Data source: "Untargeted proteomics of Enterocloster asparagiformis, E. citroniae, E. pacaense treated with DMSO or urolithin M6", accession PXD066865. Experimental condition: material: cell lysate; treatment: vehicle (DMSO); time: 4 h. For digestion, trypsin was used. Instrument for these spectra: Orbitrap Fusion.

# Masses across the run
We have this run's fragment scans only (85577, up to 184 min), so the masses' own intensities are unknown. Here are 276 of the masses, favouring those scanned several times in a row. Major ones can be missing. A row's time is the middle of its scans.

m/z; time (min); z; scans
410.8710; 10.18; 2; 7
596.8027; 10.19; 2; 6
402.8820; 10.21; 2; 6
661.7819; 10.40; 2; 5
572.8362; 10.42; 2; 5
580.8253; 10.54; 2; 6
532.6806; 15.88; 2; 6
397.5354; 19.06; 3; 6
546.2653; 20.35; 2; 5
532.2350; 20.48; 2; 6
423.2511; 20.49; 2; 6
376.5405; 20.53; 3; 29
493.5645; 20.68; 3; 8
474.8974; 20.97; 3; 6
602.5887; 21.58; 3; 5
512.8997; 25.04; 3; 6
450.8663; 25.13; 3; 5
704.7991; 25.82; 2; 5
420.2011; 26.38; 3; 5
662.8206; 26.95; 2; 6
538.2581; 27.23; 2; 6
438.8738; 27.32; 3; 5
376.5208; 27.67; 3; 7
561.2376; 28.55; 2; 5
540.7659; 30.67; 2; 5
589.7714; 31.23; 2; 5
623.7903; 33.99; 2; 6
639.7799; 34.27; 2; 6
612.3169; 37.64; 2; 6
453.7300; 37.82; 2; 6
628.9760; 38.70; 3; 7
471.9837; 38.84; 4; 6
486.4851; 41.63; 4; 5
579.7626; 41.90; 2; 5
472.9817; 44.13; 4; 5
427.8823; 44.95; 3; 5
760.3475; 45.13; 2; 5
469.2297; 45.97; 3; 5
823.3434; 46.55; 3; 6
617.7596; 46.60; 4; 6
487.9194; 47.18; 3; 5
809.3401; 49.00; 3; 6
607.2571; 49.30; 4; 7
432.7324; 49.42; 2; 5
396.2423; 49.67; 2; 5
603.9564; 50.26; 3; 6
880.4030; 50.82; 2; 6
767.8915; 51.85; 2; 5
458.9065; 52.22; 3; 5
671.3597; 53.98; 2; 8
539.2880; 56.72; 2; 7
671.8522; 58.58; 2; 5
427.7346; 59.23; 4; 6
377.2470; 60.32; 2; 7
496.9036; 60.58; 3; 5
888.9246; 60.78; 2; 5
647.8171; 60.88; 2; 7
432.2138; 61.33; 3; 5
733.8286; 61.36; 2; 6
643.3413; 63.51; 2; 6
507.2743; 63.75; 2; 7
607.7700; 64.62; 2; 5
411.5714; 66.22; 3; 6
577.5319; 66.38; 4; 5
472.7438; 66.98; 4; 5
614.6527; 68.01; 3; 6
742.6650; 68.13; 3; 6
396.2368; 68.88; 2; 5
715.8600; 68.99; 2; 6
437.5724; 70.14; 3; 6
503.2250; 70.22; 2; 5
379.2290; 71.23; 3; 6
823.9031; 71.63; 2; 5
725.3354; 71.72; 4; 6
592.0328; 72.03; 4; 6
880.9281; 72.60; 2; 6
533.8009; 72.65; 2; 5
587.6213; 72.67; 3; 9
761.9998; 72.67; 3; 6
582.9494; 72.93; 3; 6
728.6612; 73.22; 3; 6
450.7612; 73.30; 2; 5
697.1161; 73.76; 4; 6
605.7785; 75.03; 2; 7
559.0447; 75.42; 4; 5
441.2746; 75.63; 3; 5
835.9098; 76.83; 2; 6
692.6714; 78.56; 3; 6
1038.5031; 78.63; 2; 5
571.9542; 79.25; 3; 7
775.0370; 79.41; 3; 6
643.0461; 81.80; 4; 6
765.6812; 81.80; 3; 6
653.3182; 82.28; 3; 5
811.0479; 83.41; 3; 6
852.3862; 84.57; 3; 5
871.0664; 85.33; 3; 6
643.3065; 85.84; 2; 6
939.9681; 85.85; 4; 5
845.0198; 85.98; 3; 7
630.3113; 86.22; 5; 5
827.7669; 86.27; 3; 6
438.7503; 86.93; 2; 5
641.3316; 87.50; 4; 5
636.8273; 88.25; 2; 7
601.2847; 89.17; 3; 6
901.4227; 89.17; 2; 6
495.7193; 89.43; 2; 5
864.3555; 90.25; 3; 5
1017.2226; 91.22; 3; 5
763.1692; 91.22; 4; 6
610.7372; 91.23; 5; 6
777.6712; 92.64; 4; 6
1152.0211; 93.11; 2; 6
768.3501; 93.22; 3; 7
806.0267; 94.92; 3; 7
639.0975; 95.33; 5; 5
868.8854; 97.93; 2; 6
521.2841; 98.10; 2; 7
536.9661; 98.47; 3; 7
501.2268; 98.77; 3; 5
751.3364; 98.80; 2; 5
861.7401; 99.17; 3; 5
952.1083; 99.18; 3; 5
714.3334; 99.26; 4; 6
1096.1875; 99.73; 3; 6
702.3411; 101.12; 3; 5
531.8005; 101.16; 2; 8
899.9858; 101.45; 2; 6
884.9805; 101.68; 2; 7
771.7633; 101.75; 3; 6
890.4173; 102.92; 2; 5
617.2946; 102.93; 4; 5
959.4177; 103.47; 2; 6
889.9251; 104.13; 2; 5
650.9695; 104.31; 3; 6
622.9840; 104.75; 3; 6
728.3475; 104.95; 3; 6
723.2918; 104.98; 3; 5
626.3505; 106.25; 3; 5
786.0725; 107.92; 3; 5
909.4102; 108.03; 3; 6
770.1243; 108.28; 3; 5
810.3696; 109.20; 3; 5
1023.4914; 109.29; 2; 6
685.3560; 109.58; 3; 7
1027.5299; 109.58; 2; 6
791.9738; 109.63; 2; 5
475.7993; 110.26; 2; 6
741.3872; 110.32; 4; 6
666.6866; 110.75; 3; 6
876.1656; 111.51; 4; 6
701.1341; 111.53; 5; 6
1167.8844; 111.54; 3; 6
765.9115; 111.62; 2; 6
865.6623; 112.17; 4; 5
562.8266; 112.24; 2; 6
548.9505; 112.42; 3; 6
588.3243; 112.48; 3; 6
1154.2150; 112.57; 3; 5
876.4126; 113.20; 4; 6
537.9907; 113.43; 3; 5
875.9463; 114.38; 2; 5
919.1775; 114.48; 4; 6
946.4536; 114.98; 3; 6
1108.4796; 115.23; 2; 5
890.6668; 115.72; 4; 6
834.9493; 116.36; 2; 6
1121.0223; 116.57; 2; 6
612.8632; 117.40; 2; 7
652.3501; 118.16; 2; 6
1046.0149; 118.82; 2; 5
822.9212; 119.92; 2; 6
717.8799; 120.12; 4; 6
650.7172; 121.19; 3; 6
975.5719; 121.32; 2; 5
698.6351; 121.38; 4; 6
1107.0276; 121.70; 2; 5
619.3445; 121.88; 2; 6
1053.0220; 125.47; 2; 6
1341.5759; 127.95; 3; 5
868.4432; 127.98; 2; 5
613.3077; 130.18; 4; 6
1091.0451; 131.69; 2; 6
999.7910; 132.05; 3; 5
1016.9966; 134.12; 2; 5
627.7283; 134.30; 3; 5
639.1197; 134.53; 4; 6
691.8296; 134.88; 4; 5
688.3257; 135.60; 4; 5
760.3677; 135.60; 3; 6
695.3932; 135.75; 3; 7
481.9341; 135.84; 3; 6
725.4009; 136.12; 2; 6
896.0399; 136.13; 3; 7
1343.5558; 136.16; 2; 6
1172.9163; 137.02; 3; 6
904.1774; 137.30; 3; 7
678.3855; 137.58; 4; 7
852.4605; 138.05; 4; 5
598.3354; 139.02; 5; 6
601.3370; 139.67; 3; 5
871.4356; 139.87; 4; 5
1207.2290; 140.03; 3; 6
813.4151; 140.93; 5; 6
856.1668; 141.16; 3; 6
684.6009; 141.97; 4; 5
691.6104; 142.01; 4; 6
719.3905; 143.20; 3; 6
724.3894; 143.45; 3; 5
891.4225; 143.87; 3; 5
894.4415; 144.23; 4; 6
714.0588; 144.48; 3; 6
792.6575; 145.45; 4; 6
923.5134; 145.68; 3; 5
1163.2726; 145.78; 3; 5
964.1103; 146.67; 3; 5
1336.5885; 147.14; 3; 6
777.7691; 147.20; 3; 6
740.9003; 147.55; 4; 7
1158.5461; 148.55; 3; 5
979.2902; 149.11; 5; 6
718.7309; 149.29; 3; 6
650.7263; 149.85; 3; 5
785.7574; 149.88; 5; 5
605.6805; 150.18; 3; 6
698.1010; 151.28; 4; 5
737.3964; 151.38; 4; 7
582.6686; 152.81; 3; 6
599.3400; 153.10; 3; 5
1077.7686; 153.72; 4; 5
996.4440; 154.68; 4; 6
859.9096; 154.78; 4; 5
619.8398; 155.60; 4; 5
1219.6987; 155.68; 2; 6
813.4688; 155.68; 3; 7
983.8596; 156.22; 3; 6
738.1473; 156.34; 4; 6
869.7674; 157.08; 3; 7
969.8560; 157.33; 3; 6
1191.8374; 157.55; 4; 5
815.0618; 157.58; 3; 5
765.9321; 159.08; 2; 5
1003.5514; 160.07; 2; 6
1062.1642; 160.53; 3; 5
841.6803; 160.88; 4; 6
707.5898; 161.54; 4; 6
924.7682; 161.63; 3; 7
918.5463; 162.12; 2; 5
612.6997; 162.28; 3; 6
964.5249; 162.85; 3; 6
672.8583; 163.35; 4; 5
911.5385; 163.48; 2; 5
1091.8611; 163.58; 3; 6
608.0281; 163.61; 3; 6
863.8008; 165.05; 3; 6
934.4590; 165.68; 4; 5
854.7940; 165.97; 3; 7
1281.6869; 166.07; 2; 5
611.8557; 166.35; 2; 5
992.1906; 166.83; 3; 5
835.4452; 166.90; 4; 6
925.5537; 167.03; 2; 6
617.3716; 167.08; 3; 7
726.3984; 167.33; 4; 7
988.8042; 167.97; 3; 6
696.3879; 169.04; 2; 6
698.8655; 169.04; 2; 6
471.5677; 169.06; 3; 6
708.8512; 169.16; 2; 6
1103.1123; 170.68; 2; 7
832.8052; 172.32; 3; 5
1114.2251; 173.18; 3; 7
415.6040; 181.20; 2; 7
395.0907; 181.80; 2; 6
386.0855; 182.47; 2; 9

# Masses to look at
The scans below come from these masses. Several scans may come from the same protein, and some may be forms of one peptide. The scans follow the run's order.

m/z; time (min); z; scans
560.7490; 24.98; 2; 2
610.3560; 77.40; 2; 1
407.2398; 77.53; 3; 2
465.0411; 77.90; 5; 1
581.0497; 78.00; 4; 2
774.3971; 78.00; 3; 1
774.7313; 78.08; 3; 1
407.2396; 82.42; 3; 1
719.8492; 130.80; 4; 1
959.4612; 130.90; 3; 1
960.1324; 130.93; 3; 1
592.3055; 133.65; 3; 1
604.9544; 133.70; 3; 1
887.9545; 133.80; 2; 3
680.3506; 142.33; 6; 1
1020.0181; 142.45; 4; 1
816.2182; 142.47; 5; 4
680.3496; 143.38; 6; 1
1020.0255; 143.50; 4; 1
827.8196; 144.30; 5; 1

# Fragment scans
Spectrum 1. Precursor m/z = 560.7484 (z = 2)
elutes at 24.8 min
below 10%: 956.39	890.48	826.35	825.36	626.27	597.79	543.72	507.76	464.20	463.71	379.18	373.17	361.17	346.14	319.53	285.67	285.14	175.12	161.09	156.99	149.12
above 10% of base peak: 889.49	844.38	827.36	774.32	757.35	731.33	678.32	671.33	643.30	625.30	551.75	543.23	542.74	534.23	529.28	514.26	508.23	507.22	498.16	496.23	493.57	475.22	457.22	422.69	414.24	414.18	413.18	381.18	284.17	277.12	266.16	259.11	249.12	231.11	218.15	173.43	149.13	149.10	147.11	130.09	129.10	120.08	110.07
Proposed peptide: EFSNETEHK
How sure: 99%
Lower-ranked matches: none in contention
Source protein: Phosphoglycerate kinase (pgk, A0AA41K8E6, Enterocloster citroniae)
Assigned peaks: imm(H) at 110.07, imm(F) at 120.08, y1-18 at 129.10, y1-17 at 130.09, y1 at 147.11, a2 at 249.12, b2-18 at 259.11, y2-18 at 266.16, b2 at 277.12, y2 at 284.17, b3-18 at 346.14, y6^2+ at 379.18, y7-17^2+ at 414.18, y7^2+ at 422.69, y8^2+ at 496.23, y4 at 514.26, prec-18^2+ at 551.75, y5-18 at 625.30, y5-17 at 626.27, y5 at 643.30, y6 at 757.35, y7-17 at 827.36, y7 at 844.38

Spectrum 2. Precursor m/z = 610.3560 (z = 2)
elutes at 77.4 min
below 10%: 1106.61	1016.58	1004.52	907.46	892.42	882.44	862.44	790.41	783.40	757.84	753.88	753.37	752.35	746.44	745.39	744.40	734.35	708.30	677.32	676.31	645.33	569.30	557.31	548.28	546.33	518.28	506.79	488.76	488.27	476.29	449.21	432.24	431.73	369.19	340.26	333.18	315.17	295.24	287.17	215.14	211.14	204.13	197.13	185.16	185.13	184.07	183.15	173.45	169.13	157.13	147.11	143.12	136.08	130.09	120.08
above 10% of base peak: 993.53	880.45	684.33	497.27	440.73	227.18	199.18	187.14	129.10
Proposed peptide: LLLPVDHVEGK
How sure: 99%
Lower-ranked matches: none in contention
Source protein: Phosphoglycerate kinase (pgk, A0AA41K8E6, Enterocloster citroniae)
Assigned peaks: y1-18 at 129.10, y1-17 at 130.09, y1 at 147.11, internal-PV-28 at 169.13, internal-LP-28 at 183.15, internal-PV at 197.13, a2 at 199.18, y2 at 204.13, internal-LP at 211.14, b2 at 227.18, y3-18 at 315.17, y3 at 333.18, b3 at 340.26, y8-18^2+ at 431.73, y8^2+ at 440.73, internal-PVDH at 449.21, y9-18^2+ at 488.27, y9-17^2+ at 488.76, y9^2+ at 497.27, internal-PVDHV at 548.28, y5 at 569.30, internal-PVDHVE at 677.32, y6 at 684.33, y7 at 783.40, y8-18 at 862.44, y8 at 880.45, y9 at 993.53, b9 at 1016.58, y10 at 1106.61

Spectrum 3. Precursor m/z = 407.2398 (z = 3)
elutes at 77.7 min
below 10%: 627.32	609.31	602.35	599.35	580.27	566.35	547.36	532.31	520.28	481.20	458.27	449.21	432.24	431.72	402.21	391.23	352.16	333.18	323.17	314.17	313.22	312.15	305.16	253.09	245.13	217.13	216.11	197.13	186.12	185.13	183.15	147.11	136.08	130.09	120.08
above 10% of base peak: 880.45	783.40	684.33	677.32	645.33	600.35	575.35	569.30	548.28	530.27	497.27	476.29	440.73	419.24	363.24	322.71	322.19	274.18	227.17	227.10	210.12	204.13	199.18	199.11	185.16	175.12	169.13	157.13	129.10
The same neutral mass as scan 2, at another charge and at about the same time. The peaks in common include that scan's y2, y3, y5, y6, y7, y8, y8^2+ and y9^2+.
Proposed peptide: LLLPVDHVEGK
How sure: 99%
Lower-ranked matches: none in contention
Source protein: Phosphoglycerate kinase (pgk, A0AA41K8E6, Enterocloster citroniae)
Assigned peaks: y1-18 at 129.10, y1-17 at 130.09, y1 at 147.11, y2-18 at 186.12, a2 at 199.18, y2 at 204.13, b2 at 227.17, internal-PVD at 312.15, y3 at 333.18, internal-VDH at 352.16, y8-18^2+ at 431.72, y4 at 432.24, y8^2+ at 440.73, internal-PVDH at 449.21, internal-DHVE at 481.20, y9^2+ at 497.27, y5 at 569.30, internal-PVDHVE at 677.32, y6 at 684.33, y7 at 783.40, y8 at 880.45
Apparently also in the isolation window: AIKYVPEPFR, 3+, precursor 407.23. Ions: y1 at 175.12, b2 at 185.13, b3 at 313.22, y2 at 322.19, y3 at 419.24, b4 at 476.29, y4 at 548.28, b5 at 575.35, y5 at 645.33

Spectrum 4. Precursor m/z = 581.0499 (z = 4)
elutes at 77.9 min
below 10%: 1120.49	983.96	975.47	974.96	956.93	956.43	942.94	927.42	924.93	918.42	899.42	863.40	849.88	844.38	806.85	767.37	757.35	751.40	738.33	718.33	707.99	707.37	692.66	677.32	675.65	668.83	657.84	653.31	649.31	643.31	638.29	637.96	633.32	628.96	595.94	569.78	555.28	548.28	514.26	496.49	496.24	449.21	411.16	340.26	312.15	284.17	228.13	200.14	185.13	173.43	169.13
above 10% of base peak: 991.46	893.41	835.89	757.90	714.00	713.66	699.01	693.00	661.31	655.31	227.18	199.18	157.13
Against scan 1, this peptide measures about 1200.69 Da heavier. Recurring here: scan 1's y2, y4, y5, y6 and y7.
Proposed peptide: LLLPVDHVEGKEFSNETEHK
How sure: 99%
Lower-ranked matches: none in contention
Source protein: Phosphoglycerate kinase (pgk, A0AA41K8E6, Enterocloster citroniae)
Assigned peaks: a2 at 199.18, b2 at 227.18, y2 at 284.17, internal-PVD at 312.15, b3 at 340.26, internal-PVDH at 449.21, y17^4+ at 496.24, y17^4+ M+1 at 496.49, y4 at 514.26, internal-PVDHV at 548.28, y15^3+ at 595.94, y16^3+ at 628.96, y5 at 643.31, y11^2+ at 653.31, y17^3+ at 661.31, internal-PVDHVE at 677.32, y18^3+ at 699.01, y6 at 757.35, y13^2+ at 767.37, y14^2+ at 835.89, y7 at 844.38, y15^2+ at 893.41, y16^2+ at 942.94, y9 at 1120.49

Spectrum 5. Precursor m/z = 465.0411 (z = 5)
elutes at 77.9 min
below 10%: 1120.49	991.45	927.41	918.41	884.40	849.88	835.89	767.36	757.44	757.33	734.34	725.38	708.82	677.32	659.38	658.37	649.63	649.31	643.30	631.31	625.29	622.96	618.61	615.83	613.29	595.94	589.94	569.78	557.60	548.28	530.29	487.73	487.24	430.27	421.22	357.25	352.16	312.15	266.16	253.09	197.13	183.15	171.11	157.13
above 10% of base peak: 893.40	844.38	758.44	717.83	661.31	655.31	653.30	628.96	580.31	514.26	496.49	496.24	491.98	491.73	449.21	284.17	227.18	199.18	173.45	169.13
The same neutral mass as scan 4, in a different charge state and at about the same time. Recurring here: scan 4's y9, y11^2+, y13^2+, y14^2+, y15^2+, y15^3+, y16^3+ and y17^3+.
Proposed peptide: LLLPVDHVEGKEFSNETEHK
How sure: 99%
Lower-ranked matches: none in contention
Source protein: Phosphoglycerate kinase (pgk, A0AA41K8E6, Enterocloster citroniae)
Assigned peaks: internal-PV-28 at 169.13, internal-PV at 197.13, a2 at 199.18, b2 at 227.18, internal-DH at 253.09, y2-18 at 266.16, y2 at 284.17, internal-PVD at 312.15, internal-VDH at 352.16, internal-PVDH at 449.21, y4 at 514.26, internal-PVDHV at 548.28, y14^3+ at 557.60, y15^3+ at 595.94, y5-18 at 625.29, y16^3+ at 628.96, y5 at 643.30, y11^2+ at 653.30, y17^3+ at 661.31, internal-PVDHVE at 677.32, y12-18^2+ at 708.82, y12^2+ at 717.83, y13^2+ at 767.36, y14^2+ at 835.89, y7 at 844.38, y15-18^2+ at 884.40, y15^2+ at 893.40, y8 at 991.45, y9 at 1120.49

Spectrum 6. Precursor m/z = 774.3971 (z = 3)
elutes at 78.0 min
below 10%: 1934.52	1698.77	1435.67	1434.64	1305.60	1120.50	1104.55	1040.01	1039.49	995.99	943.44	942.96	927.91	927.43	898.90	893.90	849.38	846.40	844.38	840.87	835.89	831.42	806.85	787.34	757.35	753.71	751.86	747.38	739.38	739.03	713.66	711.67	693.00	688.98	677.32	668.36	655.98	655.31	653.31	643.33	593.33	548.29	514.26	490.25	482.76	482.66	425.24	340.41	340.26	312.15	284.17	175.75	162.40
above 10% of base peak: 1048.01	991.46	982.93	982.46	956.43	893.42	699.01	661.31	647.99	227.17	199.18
Same neutral mass as scan 5, in a different charge state and at about the same time. Recurring here: scan 5's y4, y7, y8, y9, y11^2+, y14^2+, y15^2+ and y17^3+.
Proposed peptide: LLLPVDHVEGKEFSNETEHK
How sure: 99%
Lower-ranked matches: none in contention
Source protein: Phosphoglycerate kinase (pgk, A0AA41K8E6, Enterocloster citroniae)
Assigned peaks: a2 at 199.18, b2 at 227.17, y2 at 284.17, internal-PVD at 312.15, b3 at 340.26, internal-LPVD at 425.24, y4 at 514.26, y11^2+ at 653.31, y17^3+ at 661.31, internal-PVDHVE at 677.32, y18^3+ at 699.01, y6 at 757.35, b15-17^2+ at 831.42, y14^2+ at 835.89, y7 at 844.38, y15^2+ at 893.42, y16^2+ at 942.96, y17-18^2+ at 982.46, y8 at 991.46, y18-17^2+ at 1039.49, y18^2+ at 1048.01, y19^2+ at 1104.55, y9 at 1120.50, y11 at 1305.60, y12 at 1434.64

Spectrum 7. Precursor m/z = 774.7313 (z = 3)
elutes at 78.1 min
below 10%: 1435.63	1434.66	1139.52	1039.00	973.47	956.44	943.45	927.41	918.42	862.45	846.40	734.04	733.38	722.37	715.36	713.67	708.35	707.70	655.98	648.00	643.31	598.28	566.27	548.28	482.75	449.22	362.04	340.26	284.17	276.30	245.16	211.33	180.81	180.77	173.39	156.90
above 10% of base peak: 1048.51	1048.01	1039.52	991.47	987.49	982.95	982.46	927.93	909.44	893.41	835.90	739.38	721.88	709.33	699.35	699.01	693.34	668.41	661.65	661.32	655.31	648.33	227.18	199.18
Proposed peptide: LLLPVDHVEGKEFSNETEHK isolated at M+1
How sure: 90%
Lower-ranked matches: none in contention
Source protein: Phosphoglycerate kinase (pgk, A0AA41K8E6, Enterocloster citroniae)
Assigned peaks: a2 at 199.18, b2 at 227.18, y2 at 284.17, b3 at 340.26, internal-PVDH at 449.22, y5 at 643.31, y17^3+ at 661.32, y17^3+ M+1 at 661.65, y18^3+ at 699.01, y18^3+ M+1 at 699.35, y12-17^2+ at 709.33, y14^2+ at 835.90, y15^2+ at 893.41, y17-18^2+ at 982.46, y17-17^2+ at 982.95, y8 at 991.47, y18-18^2+ at 1039.00, y18-17^2+ at 1039.52, y18^2+ at 1048.01, y18^2+ M+1 at 1048.51, y12 at 1434.66

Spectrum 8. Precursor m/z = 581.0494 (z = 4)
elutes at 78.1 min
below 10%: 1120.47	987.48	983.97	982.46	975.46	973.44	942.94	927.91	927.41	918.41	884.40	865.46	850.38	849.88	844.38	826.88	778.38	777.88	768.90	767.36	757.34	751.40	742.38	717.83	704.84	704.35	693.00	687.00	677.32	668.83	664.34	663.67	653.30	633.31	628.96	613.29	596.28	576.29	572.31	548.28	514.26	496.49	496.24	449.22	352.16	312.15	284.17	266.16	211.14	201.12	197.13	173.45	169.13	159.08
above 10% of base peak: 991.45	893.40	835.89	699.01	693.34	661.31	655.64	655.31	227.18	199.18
Same neutral mass as scan 5, at another charge and at about the same time. The peaks in common include scan 5's y8, y11^2+, y12^2+, y13^2+, y14^2+, y15^2+, y16^3+ and y17^3+.
Proposed peptide: LLLPVDHVEGKEFSNETEHK
How sure: 99%
Lower-ranked matches: none in contention
Source protein: Phosphoglycerate kinase (pgk, A0AA41K8E6, Enterocloster citroniae)
Assigned peaks: internal-PV-28 at 169.13, internal-PV at 197.13, a2 at 199.18, internal-LP at 211.14, b2 at 227.18, y2-18 at 266.16, y2 at 284.17, internal-PVD at 312.15, internal-VDH at 352.16, internal-PVDH at 449.22, y4 at 514.26, internal-PVDHV at 548.28, y16^3+ at 628.96, y11^2+ at 653.30, y17^3+ at 661.31, internal-PVDHVE at 677.32, y18^3+ at 699.01, y12^2+ at 717.83, y6 at 757.34, y13^2+ at 767.36, y14-18^2+ at 826.88, y14^2+ at 835.89, y7 at 844.38, y15-18^2+ at 884.40, y15^2+ at 893.40, y16^2+ at 942.94, y8-18 at 973.44, y17-18^2+ at 982.46, y8 at 991.45

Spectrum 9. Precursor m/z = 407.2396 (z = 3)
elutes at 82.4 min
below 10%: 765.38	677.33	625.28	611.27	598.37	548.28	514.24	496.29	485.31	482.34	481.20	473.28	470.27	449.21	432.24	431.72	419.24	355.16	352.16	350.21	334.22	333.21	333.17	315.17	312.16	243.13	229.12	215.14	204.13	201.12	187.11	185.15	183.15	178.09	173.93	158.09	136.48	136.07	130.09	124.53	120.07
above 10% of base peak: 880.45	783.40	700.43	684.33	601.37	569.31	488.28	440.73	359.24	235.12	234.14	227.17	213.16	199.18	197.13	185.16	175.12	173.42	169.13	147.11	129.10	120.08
Same neutral mass as scan 2, in a different charge state, but 5 min later. Shared peaks include that scan's y1, y2, y3, y5, y6, y7, y8 and y8^2+.
Proposed peptide: LLLPVDHVEGK
How sure: 99%
Lower-ranked matches: none in contention
Source protein: Phosphoglycerate kinase (pgk, A0AA41K8E6, Enterocloster citroniae)
Assigned peaks: y1-18 at 129.10, y1-17 at 130.09, y1 at 147.11, y2-17 at 187.11, a2 at 199.18, y2 at 204.13, b2 at 227.17, internal-PVD at 312.16, y3-18 at 315.17, y3 at 333.17, internal-VDH at 352.16, y8-18^2+ at 431.72, y4 at 432.24, y8^2+ at 440.73, internal-PVDH at 449.21, internal-DHVE at 481.20, internal-PVDHV at 548.28, y5 at 569.31, y6 at 684.33, y7-18 at 765.38, y7 at 783.40, y8 at 880.45

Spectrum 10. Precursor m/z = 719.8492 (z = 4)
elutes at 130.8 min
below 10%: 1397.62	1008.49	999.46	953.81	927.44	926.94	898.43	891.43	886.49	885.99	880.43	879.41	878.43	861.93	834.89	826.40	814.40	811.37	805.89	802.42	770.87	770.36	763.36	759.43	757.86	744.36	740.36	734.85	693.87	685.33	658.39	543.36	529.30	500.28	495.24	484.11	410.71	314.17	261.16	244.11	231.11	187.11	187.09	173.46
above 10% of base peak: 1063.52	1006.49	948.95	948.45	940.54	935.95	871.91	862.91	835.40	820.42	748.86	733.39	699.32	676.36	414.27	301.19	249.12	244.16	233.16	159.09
Proposed peptide: EFSNETEHKVVDVIDAGWSGFDIGPK
How sure: 90%
Lower-ranked matches: none in contention
Source protein: Phosphoglycerate kinase (pgk, A0AA41K8E6, Enterocloster citroniae)
Assigned peaks: imm(W) at 159.09, internal-GW at 244.11, y2 at 244.16, a2 at 249.12, y3 at 301.19, internal-VVD at 314.17, y8^2+ at 410.71, y4 at 414.27, y9-17^2+ at 495.24, y5 at 529.30, y6 at 676.36, b12-18^2+ at 699.32, y7 at 733.39, b13-18^2+ at 748.86, b13^2+ at 757.86, y8-18 at 802.42, b14-17^2+ at 805.89, b14^2+ at 814.40, y8 at 820.42, b15-18^2+ at 862.91, b15^2+ at 871.91, b16-18^2+ at 898.43, b17-18^2+ at 926.94, b17-18^2+ M+1 at 927.44, b17^2+ at 935.95, y9 at 1006.49, y10 at 1063.52, b12-18 at 1397.62

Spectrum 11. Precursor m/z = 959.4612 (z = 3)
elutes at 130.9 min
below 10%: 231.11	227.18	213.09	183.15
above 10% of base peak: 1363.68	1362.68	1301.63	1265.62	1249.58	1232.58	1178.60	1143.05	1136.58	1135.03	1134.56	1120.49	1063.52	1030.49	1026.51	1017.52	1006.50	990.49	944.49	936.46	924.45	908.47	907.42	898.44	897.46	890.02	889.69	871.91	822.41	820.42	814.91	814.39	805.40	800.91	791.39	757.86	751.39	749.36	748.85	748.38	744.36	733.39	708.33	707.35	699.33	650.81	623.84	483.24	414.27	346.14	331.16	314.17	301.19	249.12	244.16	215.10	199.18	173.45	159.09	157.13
The same neutral mass as scan 10, at another charge and at about the same time. The peaks in common include that scan's b15^2+, y2, y3, y4, y7, y8, y9 and y10.
Proposed peptide: EFSNETEHKVVDVIDAGWSGFDIGPK
How sure: 90%
Lower-ranked matches: none in contention
Source protein: Phosphoglycerate kinase (pgk, A0AA41K8E6, Enterocloster citroniae)
Assigned peaks: imm(W) at 159.09, internal-VD at 215.10, y2 at 244.16, a2 at 249.12, y3 at 301.19, internal-VVD at 314.17, b3-18 at 346.14, y4 at 414.27, b11^2+ at 650.81, b12-18^2+ at 699.33, b12^2+ at 708.33, y7 at 733.39, b13-18^2+ at 748.85, b13^2+ at 757.86, b14-18^2+ at 805.40, y8 at 820.42, b15^2+ at 871.91, b16-18^2+ at 898.44, b16^2+ at 907.42, y9 at 1006.50, y10 at 1063.52, y11 at 1134.56, y12-17 at 1232.58, y12 at 1249.58, y13 at 1362.68, y13 M+1 at 1363.68

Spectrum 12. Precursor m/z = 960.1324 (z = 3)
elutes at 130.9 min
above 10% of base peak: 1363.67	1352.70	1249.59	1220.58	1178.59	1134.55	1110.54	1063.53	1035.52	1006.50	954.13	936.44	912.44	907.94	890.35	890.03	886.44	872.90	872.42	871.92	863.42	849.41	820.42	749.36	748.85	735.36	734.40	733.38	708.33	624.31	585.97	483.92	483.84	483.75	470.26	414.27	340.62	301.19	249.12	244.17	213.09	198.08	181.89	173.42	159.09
Proposed peptide: EFSNETEHKVVDVIDAGWSGFDIGPK isolated at M+2
How sure: 90%
Lower-ranked matches: none in contention
Source protein: Phosphoglycerate kinase (pgk, A0AA41K8E6, Enterocloster citroniae)
Assigned peaks: imm(W) at 159.09, y2 at 244.17, a2 at 249.12, y3 at 301.19, y4 at 414.27, b12^2+ at 708.33, y7 at 733.38, b13-18^2+ at 748.85, b13-17^2+ at 749.36, y8 at 820.42, b15^2+ at 871.92, b15^2+ M+1 at 872.42, y9 at 1006.50, y10 at 1063.53, y11 at 1134.55, y12 at 1249.59

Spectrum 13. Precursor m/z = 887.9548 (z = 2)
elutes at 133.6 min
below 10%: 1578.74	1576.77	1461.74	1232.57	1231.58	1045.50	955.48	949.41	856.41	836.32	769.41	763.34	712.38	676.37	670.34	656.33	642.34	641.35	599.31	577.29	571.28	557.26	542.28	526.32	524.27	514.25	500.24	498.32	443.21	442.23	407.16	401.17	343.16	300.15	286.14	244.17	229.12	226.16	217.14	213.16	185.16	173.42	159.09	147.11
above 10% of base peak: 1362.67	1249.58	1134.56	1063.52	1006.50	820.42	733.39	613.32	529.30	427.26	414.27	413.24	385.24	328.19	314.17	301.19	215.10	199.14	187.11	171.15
Against scan 11, the neutral mass is about 1101.47 Da lighter. The peaks in common include that scan's y4, y7, y8, y9, y10, y11, y12 and y13.
Proposed peptide: VVDVIDAGWSGFDIGPK
How sure: 99%
Lower-ranked matches: none in contention
Source protein: Phosphoglycerate kinase (pgk, A0AA41K8E6, Enterocloster citroniae)
Assigned peaks: y1 at 147.11, imm(W) at 159.09, a2 at 171.15, internal-VI-28 at 185.16, internal-VD-28 at 187.11, b2 at 199.14, internal-VI at 213.16, internal-VD at 215.10, y2-18 at 226.16, internal-ID at 229.12, y2 at 244.17, internal-DIG at 286.14, internal-IDA at 300.15, y3 at 301.19, b3 at 314.17, internal-DVI at 328.19, a4 at 385.24, internal-SGFD at 407.16, b4 at 413.24, y4 at 414.27, internal-VDVI at 427.26, internal-DVID at 443.21, b5 at 526.32, y5 at 529.30, b6 at 641.35, y6 at 676.37, b7 at 712.38, y7 at 733.39, b8 at 769.41, y8 at 820.42, b9 at 955.48, y9 at 1006.50, y10-18 at 1045.50, y10 at 1063.52, y11 at 1134.56, y12-18 at 1231.58, y12-17 at 1232.57, y12 at 1249.58, y13 at 1362.67, y14 at 1461.74, y15 at 1576.77

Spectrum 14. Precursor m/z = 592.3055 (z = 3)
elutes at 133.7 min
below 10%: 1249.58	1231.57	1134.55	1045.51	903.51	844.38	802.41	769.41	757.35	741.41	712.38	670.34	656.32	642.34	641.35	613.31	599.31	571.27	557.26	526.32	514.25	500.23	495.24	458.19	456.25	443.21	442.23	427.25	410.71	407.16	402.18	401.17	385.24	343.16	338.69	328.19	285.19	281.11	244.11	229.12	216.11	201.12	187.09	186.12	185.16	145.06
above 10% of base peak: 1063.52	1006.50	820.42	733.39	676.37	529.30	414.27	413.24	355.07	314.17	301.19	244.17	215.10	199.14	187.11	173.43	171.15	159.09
The same neutral mass as scan 13, at another charge and at about the same time. Recurring here: that scan's y5, y6, y7, y8, y9, y10, y11 and y12.
Proposed peptide: VVDVIDAGWSGFDIGPK
How sure: 99%
Lower-ranked matches: none in contention
Source protein: Phosphoglycerate kinase (pgk, A0AA41K8E6, Enterocloster citroniae)
Assigned peaks: internal-SG at 145.06, imm(W) at 159.09, a2 at 171.15, internal-VD-28 at 187.11, b2 at 199.14, internal-ID-28 at 201.12, internal-VD at 215.10, internal-GW-28 at 216.11, internal-ID at 229.12, internal-GW at 244.11, y2 at 244.17, y3 at 301.19, b3 at 314.17, internal-DVI at 328.19, y6^2+ at 338.69, a4 at 385.24, internal-AGWS at 402.18, internal-SGFD at 407.16, y8^2+ at 410.71, b4 at 413.24, y4 at 414.27, internal-VDVI at 427.25, internal-DVID at 443.21, y9-17^2+ at 495.24, b5 at 526.32, y5 at 529.30, b6 at 641.35, y6 at 676.37, b7 at 712.38, y7 at 733.39, a8 at 741.41, b8 at 769.41, y8-18 at 802.41, y8 at 820.42, y9 at 1006.50, y10-18 at 1045.51, y10 at 1063.52, y11 at 1134.55, y12-18 at 1231.57, y12 at 1249.58

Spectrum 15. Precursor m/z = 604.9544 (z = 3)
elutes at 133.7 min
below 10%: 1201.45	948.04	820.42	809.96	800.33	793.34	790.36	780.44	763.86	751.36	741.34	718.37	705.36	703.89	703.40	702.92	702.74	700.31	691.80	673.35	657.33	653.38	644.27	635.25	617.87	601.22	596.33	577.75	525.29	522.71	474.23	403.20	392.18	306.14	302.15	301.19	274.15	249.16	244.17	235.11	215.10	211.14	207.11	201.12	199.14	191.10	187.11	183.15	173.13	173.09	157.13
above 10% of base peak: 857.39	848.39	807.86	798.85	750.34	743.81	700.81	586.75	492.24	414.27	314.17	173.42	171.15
Against scan 13, the neutral mass is about 37.95 Da heavier. Shared peaks include that scan's b2, b3, y2, y3, y4 and y8. Shifted by that mass: scan 13's b7 to 750.34.
Proposed peptide: VVDVIDAGWSGFDIGPK with a calcium ion in place of two protons (+37.947 Da); the site is not settled
How sure: 90%
Lower-ranked matches: none in contention
Source protein: Phosphoglycerate kinase (pgk, A0AA41K8E6, Enterocloster citroniae)
Assigned peaks: a2 at 171.15, internal-VD-28 at 187.11, b2 at 199.14, internal-VD at 215.10, y2 at 244.17, y3 at 301.19, b3 at 314.17, y4 at 414.27, y12-18^2+ at 635.25, y12^2+ at 644.27, y13-18^2+ at 691.80, y13^2+ at 700.81, y14-18^2+ at 741.34, b7 at 750.34, y15-18^2+ at 798.85, y15^2+ at 807.86, y8 at 820.42, y16-18^2+ at 848.39, y16^2+ at 857.39

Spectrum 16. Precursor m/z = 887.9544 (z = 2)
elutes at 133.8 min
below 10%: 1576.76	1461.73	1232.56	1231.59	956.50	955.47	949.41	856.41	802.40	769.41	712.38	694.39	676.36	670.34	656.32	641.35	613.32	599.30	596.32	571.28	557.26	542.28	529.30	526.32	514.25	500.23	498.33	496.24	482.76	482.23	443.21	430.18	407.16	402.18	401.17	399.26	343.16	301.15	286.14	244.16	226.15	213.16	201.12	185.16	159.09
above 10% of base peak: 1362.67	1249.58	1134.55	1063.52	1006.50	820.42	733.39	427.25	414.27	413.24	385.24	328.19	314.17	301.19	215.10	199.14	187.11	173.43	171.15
Same neutral mass as scan 14, in a different charge state and at about the same time. Shared peaks include that scan's y5, y6, y7, y8, y9, y10, y11 and y12.
Proposed peptide: VVDVIDAGWSGFDIGPK
How sure: 99%
Lower-ranked matches: none in contention
Source protein: Phosphoglycerate kinase (pgk, A0AA41K8E6, Enterocloster citroniae)
Assigned peaks: imm(W) at 159.09, a2 at 171.15, internal-VI-28 at 185.16, internal-VD-28 at 187.11, b2 at 199.14, internal-VI at 213.16, internal-VD at 215.10, y2-18 at 226.15, y2 at 244.16, internal-DIG at 286.14, y3 at 301.19, b3 at 314.17, internal-DVI at 328.19, a4 at 385.24, internal-AGWS at 402.18, internal-SGFD at 407.16, b4 at 413.24, y4 at 414.27, internal-VDVI at 427.25, internal-DVID at 443.21, a5 at 498.33, b5 at 526.32, y5 at 529.30, b6 at 641.35, y6 at 676.36, y7 at 733.39, b8 at 769.41, y8-18 at 802.40, y8 at 820.42, y9 at 1006.50, y10 at 1063.52, y11 at 1134.55, y12-17 at 1232.56, y12 at 1249.58, y13 at 1362.67, y14 at 1461.73, y15 at 1576.76

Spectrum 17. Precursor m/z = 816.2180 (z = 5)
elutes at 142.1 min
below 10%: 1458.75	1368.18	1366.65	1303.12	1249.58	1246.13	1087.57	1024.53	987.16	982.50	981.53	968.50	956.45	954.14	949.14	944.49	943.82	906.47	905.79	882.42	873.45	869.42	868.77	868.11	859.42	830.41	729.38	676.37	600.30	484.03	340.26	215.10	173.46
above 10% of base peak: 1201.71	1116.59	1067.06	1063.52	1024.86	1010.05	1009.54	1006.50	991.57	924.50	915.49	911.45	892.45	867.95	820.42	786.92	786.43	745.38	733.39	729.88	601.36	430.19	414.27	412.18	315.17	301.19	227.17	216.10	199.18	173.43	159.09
Compared with scan 10, the neutral mass is about 1200.69 Da heavier. The peaks in common include scan 10's y3, y4, y6, y7, y8, y9 and y10.
Proposed peptide: LLLPVDHVEGKEFSNETEHKVVDVIDAGWSGFDIGPK
How sure: 90%
Lower-ranked matches: none in contention
Source protein: Phosphoglycerate kinase (pgk, A0AA41K8E6, Enterocloster citroniae)
Assigned peaks: imm(W) at 159.09, a2 at 199.18, b2 at 227.17, y3 at 301.19, internal-EGK at 315.17, b3 at 340.26, y4 at 414.27, y6 at 676.37, y7 at 733.39, y8 at 820.42, y9 at 1006.50, b28^3+ at 1024.53, b28^3+ M+1 at 1024.86, y10 at 1063.52, y12 at 1249.58

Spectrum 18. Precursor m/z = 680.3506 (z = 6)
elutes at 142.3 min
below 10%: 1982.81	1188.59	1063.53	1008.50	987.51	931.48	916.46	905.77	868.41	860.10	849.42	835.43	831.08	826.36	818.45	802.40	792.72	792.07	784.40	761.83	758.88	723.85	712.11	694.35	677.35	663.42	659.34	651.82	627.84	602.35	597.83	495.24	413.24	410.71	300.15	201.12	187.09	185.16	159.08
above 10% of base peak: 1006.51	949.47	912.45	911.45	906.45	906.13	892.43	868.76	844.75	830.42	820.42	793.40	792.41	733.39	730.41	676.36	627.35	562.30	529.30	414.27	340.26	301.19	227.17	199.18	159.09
Same neutral mass as scan 17, in a different charge state and at about the same time. Shared peaks include scan 17's b3, y3, y4, y6, y7, y8, y9 and y10.
Proposed peptide: LLLPVDHVEGKEFSNETEHKVVDVIDAGWSGFDIGPK
How sure: 90%
Lower-ranked matches: none in contention
Source protein: Phosphoglycerate kinase (pgk, A0AA41K8E6, Enterocloster citroniae)
Assigned peaks: imm(W) at 159.09, a2 at 199.18, b2 at 227.17, internal-IDA at 300.15, y3 at 301.19, b3 at 340.26, y8^2+ at 410.71, internal-VVDV at 413.24, y4 at 414.27, y9-17^2+ at 495.24, y5 at 529.30, y6-17 at 659.34, y6 at 676.36, prec-18^6+ at 677.35, b13-18^2+ at 730.41, y7 at 733.39, y8-18 at 802.40, y8 at 820.42, y25^3+ at 916.46, y9 at 1006.51, y10 at 1063.53

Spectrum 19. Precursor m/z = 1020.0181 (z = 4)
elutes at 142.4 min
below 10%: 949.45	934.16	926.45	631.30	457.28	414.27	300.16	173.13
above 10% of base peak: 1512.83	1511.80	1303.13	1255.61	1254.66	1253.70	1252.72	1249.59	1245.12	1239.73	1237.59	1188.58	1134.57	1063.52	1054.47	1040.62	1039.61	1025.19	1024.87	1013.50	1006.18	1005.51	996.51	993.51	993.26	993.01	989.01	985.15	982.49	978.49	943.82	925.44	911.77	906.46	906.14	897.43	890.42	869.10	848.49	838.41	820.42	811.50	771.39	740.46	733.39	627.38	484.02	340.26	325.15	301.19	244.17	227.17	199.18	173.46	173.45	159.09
The same neutral mass as scan 17, in a different charge state and at about the same time. Recurring here: that scan's b2, b3, y3, y4, y7, y8, y10 and y12.
Proposed peptide: LLLPVDHVEGKEFSNETEHKVVDVIDAGWSGFDIGPK
How sure: 90%
Lower-ranked matches: none in contention
Source protein: Phosphoglycerate kinase (pgk, A0AA41K8E6, Enterocloster citroniae)
Assigned peaks: imm(W) at 159.09, a2 at 199.18, b2 at 227.17, y2 at 244.17, internal-IDA at 300.16, y3 at 301.19, b3 at 340.26, y4 at 414.27, y7 at 733.39, y8 at 820.42, y16^2+ at 838.41, b27^3+ at 1005.51, y10 at 1063.52, y12 at 1249.59

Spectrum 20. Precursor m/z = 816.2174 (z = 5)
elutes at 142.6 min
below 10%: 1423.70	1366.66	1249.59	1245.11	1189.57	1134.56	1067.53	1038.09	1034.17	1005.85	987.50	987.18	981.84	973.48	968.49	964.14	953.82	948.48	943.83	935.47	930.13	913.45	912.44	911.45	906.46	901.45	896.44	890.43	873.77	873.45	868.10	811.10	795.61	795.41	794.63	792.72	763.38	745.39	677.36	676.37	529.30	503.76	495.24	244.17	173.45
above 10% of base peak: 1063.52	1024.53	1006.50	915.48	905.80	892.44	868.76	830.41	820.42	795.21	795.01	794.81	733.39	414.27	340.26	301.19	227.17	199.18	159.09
Same precursor as scan 17. Recurring here: scan 17's y3, y4, y6, y7, y8, y9, y10 and y12.
Proposed peptide: LLLPVDHVEGKEFSNETEHKVVDVIDAGWSGFDIGPK
How sure: 90%
Lower-ranked matches: none in contention
Source protein: Phosphoglycerate kinase (pgk, A0AA41K8E6, Enterocloster citroniae)
Assigned peaks: imm(W) at 159.09, a2 at 199.18, b2 at 227.17, y2 at 244.17, y3 at 301.19, b3 at 340.26, y4 at 414.27, y9-17^2+ at 495.24, y9^2+ at 503.76, y5 at 529.30, y6 at 676.37, y7 at 733.39, y8 at 820.42, b24^3+ at 905.80, b26^3+ at 981.84, y9 at 1006.50, b28^3+ at 1024.53, y10 at 1063.52, y11 at 1134.56, y12 at 1249.59

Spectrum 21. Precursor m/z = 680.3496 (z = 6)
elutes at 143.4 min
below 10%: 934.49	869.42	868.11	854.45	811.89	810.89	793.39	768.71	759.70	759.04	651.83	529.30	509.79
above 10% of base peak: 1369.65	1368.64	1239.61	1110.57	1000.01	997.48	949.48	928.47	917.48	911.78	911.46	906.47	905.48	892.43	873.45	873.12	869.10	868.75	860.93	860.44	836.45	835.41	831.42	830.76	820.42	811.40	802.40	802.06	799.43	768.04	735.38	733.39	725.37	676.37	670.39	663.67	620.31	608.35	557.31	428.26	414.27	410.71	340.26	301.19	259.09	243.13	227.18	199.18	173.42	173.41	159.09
Same neutral mass as scan 17, at another charge. The peaks in common include scan 17's b2, b3, y3, y4, y6, y7 and y8.
Proposed peptide: LLLPVDHVEGKEFSNETEHKVVDVIDAGWSGFDIGPK
How sure: 60%
Lower-ranked matches: other (confidence 40%)
Source protein: Phosphoglycerate kinase (pgk, A0AA41K8E6, Enterocloster citroniae), if the peptide is right
Assigned peaks: imm(W) at 159.09, a2 at 199.18, b2 at 227.18, y3 at 301.19, b3 at 340.26, y8^2+ at 410.71, y4 at 414.27, y5 at 529.30, y6 at 676.37, y7 at 733.39, y8-18 at 802.40, y8 at 820.42, b15-17^2+ at 831.42

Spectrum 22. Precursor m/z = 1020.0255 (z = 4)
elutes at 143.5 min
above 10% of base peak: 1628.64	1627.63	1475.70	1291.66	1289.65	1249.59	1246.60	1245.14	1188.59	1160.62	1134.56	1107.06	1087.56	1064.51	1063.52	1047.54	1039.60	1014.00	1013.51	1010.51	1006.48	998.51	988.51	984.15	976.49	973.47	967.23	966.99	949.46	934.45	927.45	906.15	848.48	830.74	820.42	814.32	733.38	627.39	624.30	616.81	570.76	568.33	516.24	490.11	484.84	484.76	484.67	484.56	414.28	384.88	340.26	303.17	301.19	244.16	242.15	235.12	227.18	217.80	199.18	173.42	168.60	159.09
The same neutral mass as scan 18, in a different charge state. The peaks in common include scan 18's b2, b3, y3, y4, y7, y8 and y10.
Proposed peptide: LLLPVDHVEGKEFSNETEHKVVDVIDAGWSGFDIGPK
How sure: 90%
Lower-ranked matches: none in contention
Source protein: Phosphoglycerate kinase (pgk, A0AA41K8E6, Enterocloster citroniae)
Assigned peaks: imm(W) at 159.09, a2 at 199.18, b2 at 227.18, y2 at 244.16, y3 at 301.19, b3 at 340.26, y4 at 414.28, y7 at 733.38, y8 at 820.42, y9 at 1006.48, b18-18^2+ at 1010.51, y10 at 1063.52, y11 at 1134.56, y34^3+ at 1246.60, y12 at 1249.59

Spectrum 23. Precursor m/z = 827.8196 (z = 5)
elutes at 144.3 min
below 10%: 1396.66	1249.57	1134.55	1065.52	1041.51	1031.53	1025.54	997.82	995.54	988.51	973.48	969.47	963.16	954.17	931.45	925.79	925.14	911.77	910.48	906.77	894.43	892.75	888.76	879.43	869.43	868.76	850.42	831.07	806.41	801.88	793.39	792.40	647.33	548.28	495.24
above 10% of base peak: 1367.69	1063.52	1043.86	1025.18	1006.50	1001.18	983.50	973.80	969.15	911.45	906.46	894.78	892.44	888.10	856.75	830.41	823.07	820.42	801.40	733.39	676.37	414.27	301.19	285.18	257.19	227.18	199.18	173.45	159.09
Proposed peptide: LLLPVDHVEGK[+58.0055]EFSNETEHKVVDVIDAGWSGFDIGPK
How sure: 15%
Lower-ranked matches: LLLPVDHVEGKEFSNETEHK[+58.0055]VVDVIDAGWSGFDIGPK (confidence 15%); other (confidence 70%)
These differ only in where the modification sits.
Source protein: Phosphoglycerate kinase (pgk, A0AA41K8E6, Enterocloster citroniae), if the peptide is right
Assigned peaks (first sequence): imm(W) at 159.09, a2 at 199.18, b2 at 227.18, y3 at 301.19, y4 at 414.27, y9-17^2+ at 495.24, internal-PVDHV at 548.28, y6 at 676.37, y7 at 733.39, y8 at 820.42, b24^3+ at 925.14, b26^3+ at 1001.18, y9 at 1006.50, b28^3+ at 1043.86, y10 at 1063.52, y11 at 1134.55

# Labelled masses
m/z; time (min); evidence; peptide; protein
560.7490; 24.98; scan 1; EFSNETEHK; pgk
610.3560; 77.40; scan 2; LLLPVDHVEGK; pgk
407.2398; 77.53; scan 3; LLLPVDHVEGK; pgk
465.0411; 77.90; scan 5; LLLPVDHVEGKEFSNETEHK; pgk
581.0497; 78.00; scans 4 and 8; LLLPVDHVEGKEFSNETEHK; pgk
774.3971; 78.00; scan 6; LLLPVDHVEGKEFSNETEHK; pgk
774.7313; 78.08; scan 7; LLLPVDHVEGKEFSNETEHK isolated at M+1; pgk
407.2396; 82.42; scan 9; LLLPVDHVEGK; pgk
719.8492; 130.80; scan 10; EFSNETEHKVVDVIDAGWSGFDIGPK; pgk
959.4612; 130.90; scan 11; EFSNETEHKVVDVIDAGWSGFDIGPK; pgk
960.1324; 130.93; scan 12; EFSNETEHKVVDVIDAGWSGFDIGPK isolated at M+2; pgk
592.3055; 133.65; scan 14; VVDVIDAGWSGFDIGPK; pgk
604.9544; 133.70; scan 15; VVDVIDAGWSGFDIGPK with a calcium ion in place of two protons (+37.947 Da); the site is not settled; pgk
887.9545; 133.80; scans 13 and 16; VVDVIDAGWSGFDIGPK; pgk
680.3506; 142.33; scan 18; LLLPVDHVEGKEFSNETEHKVVDVIDAGWSGFDIGPK; pgk
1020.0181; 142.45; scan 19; LLLPVDHVEGKEFSNETEHKVVDVIDAGWSGFDIGPK; pgk
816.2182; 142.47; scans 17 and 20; LLLPVDHVEGKEFSNETEHKVVDVIDAGWSGFDIGPK; pgk
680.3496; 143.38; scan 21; LLLPVDHVEGKEFSNETEHKVVDVIDAGWSGFDIGPK (uncertain); pgk, if the peptide is right
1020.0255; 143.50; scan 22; LLLPVDHVEGKEFSNETEHKVVDVIDAGWSGFDIGPK; pgk
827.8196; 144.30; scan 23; LLLPVDHVEGK[+58.0055]EFSNETEHKVVDVIDAGWSGFDIGPK (only a guess); pgk, if the peptide is right

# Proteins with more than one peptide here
- Scans 1, 2, 3, 4, 5, 6, 7, 8, 9, 10, 11, 12, 13, 14, 15, 16, 17, 18, 19, 20 and 22: 6 peptides of Phosphoglycerate kinase (pgk, A0AA41K8E6, Enterocloster citroniae). These scans cover residues 272-308 of its 405 residues. Scans 21 and 23 may belong here too.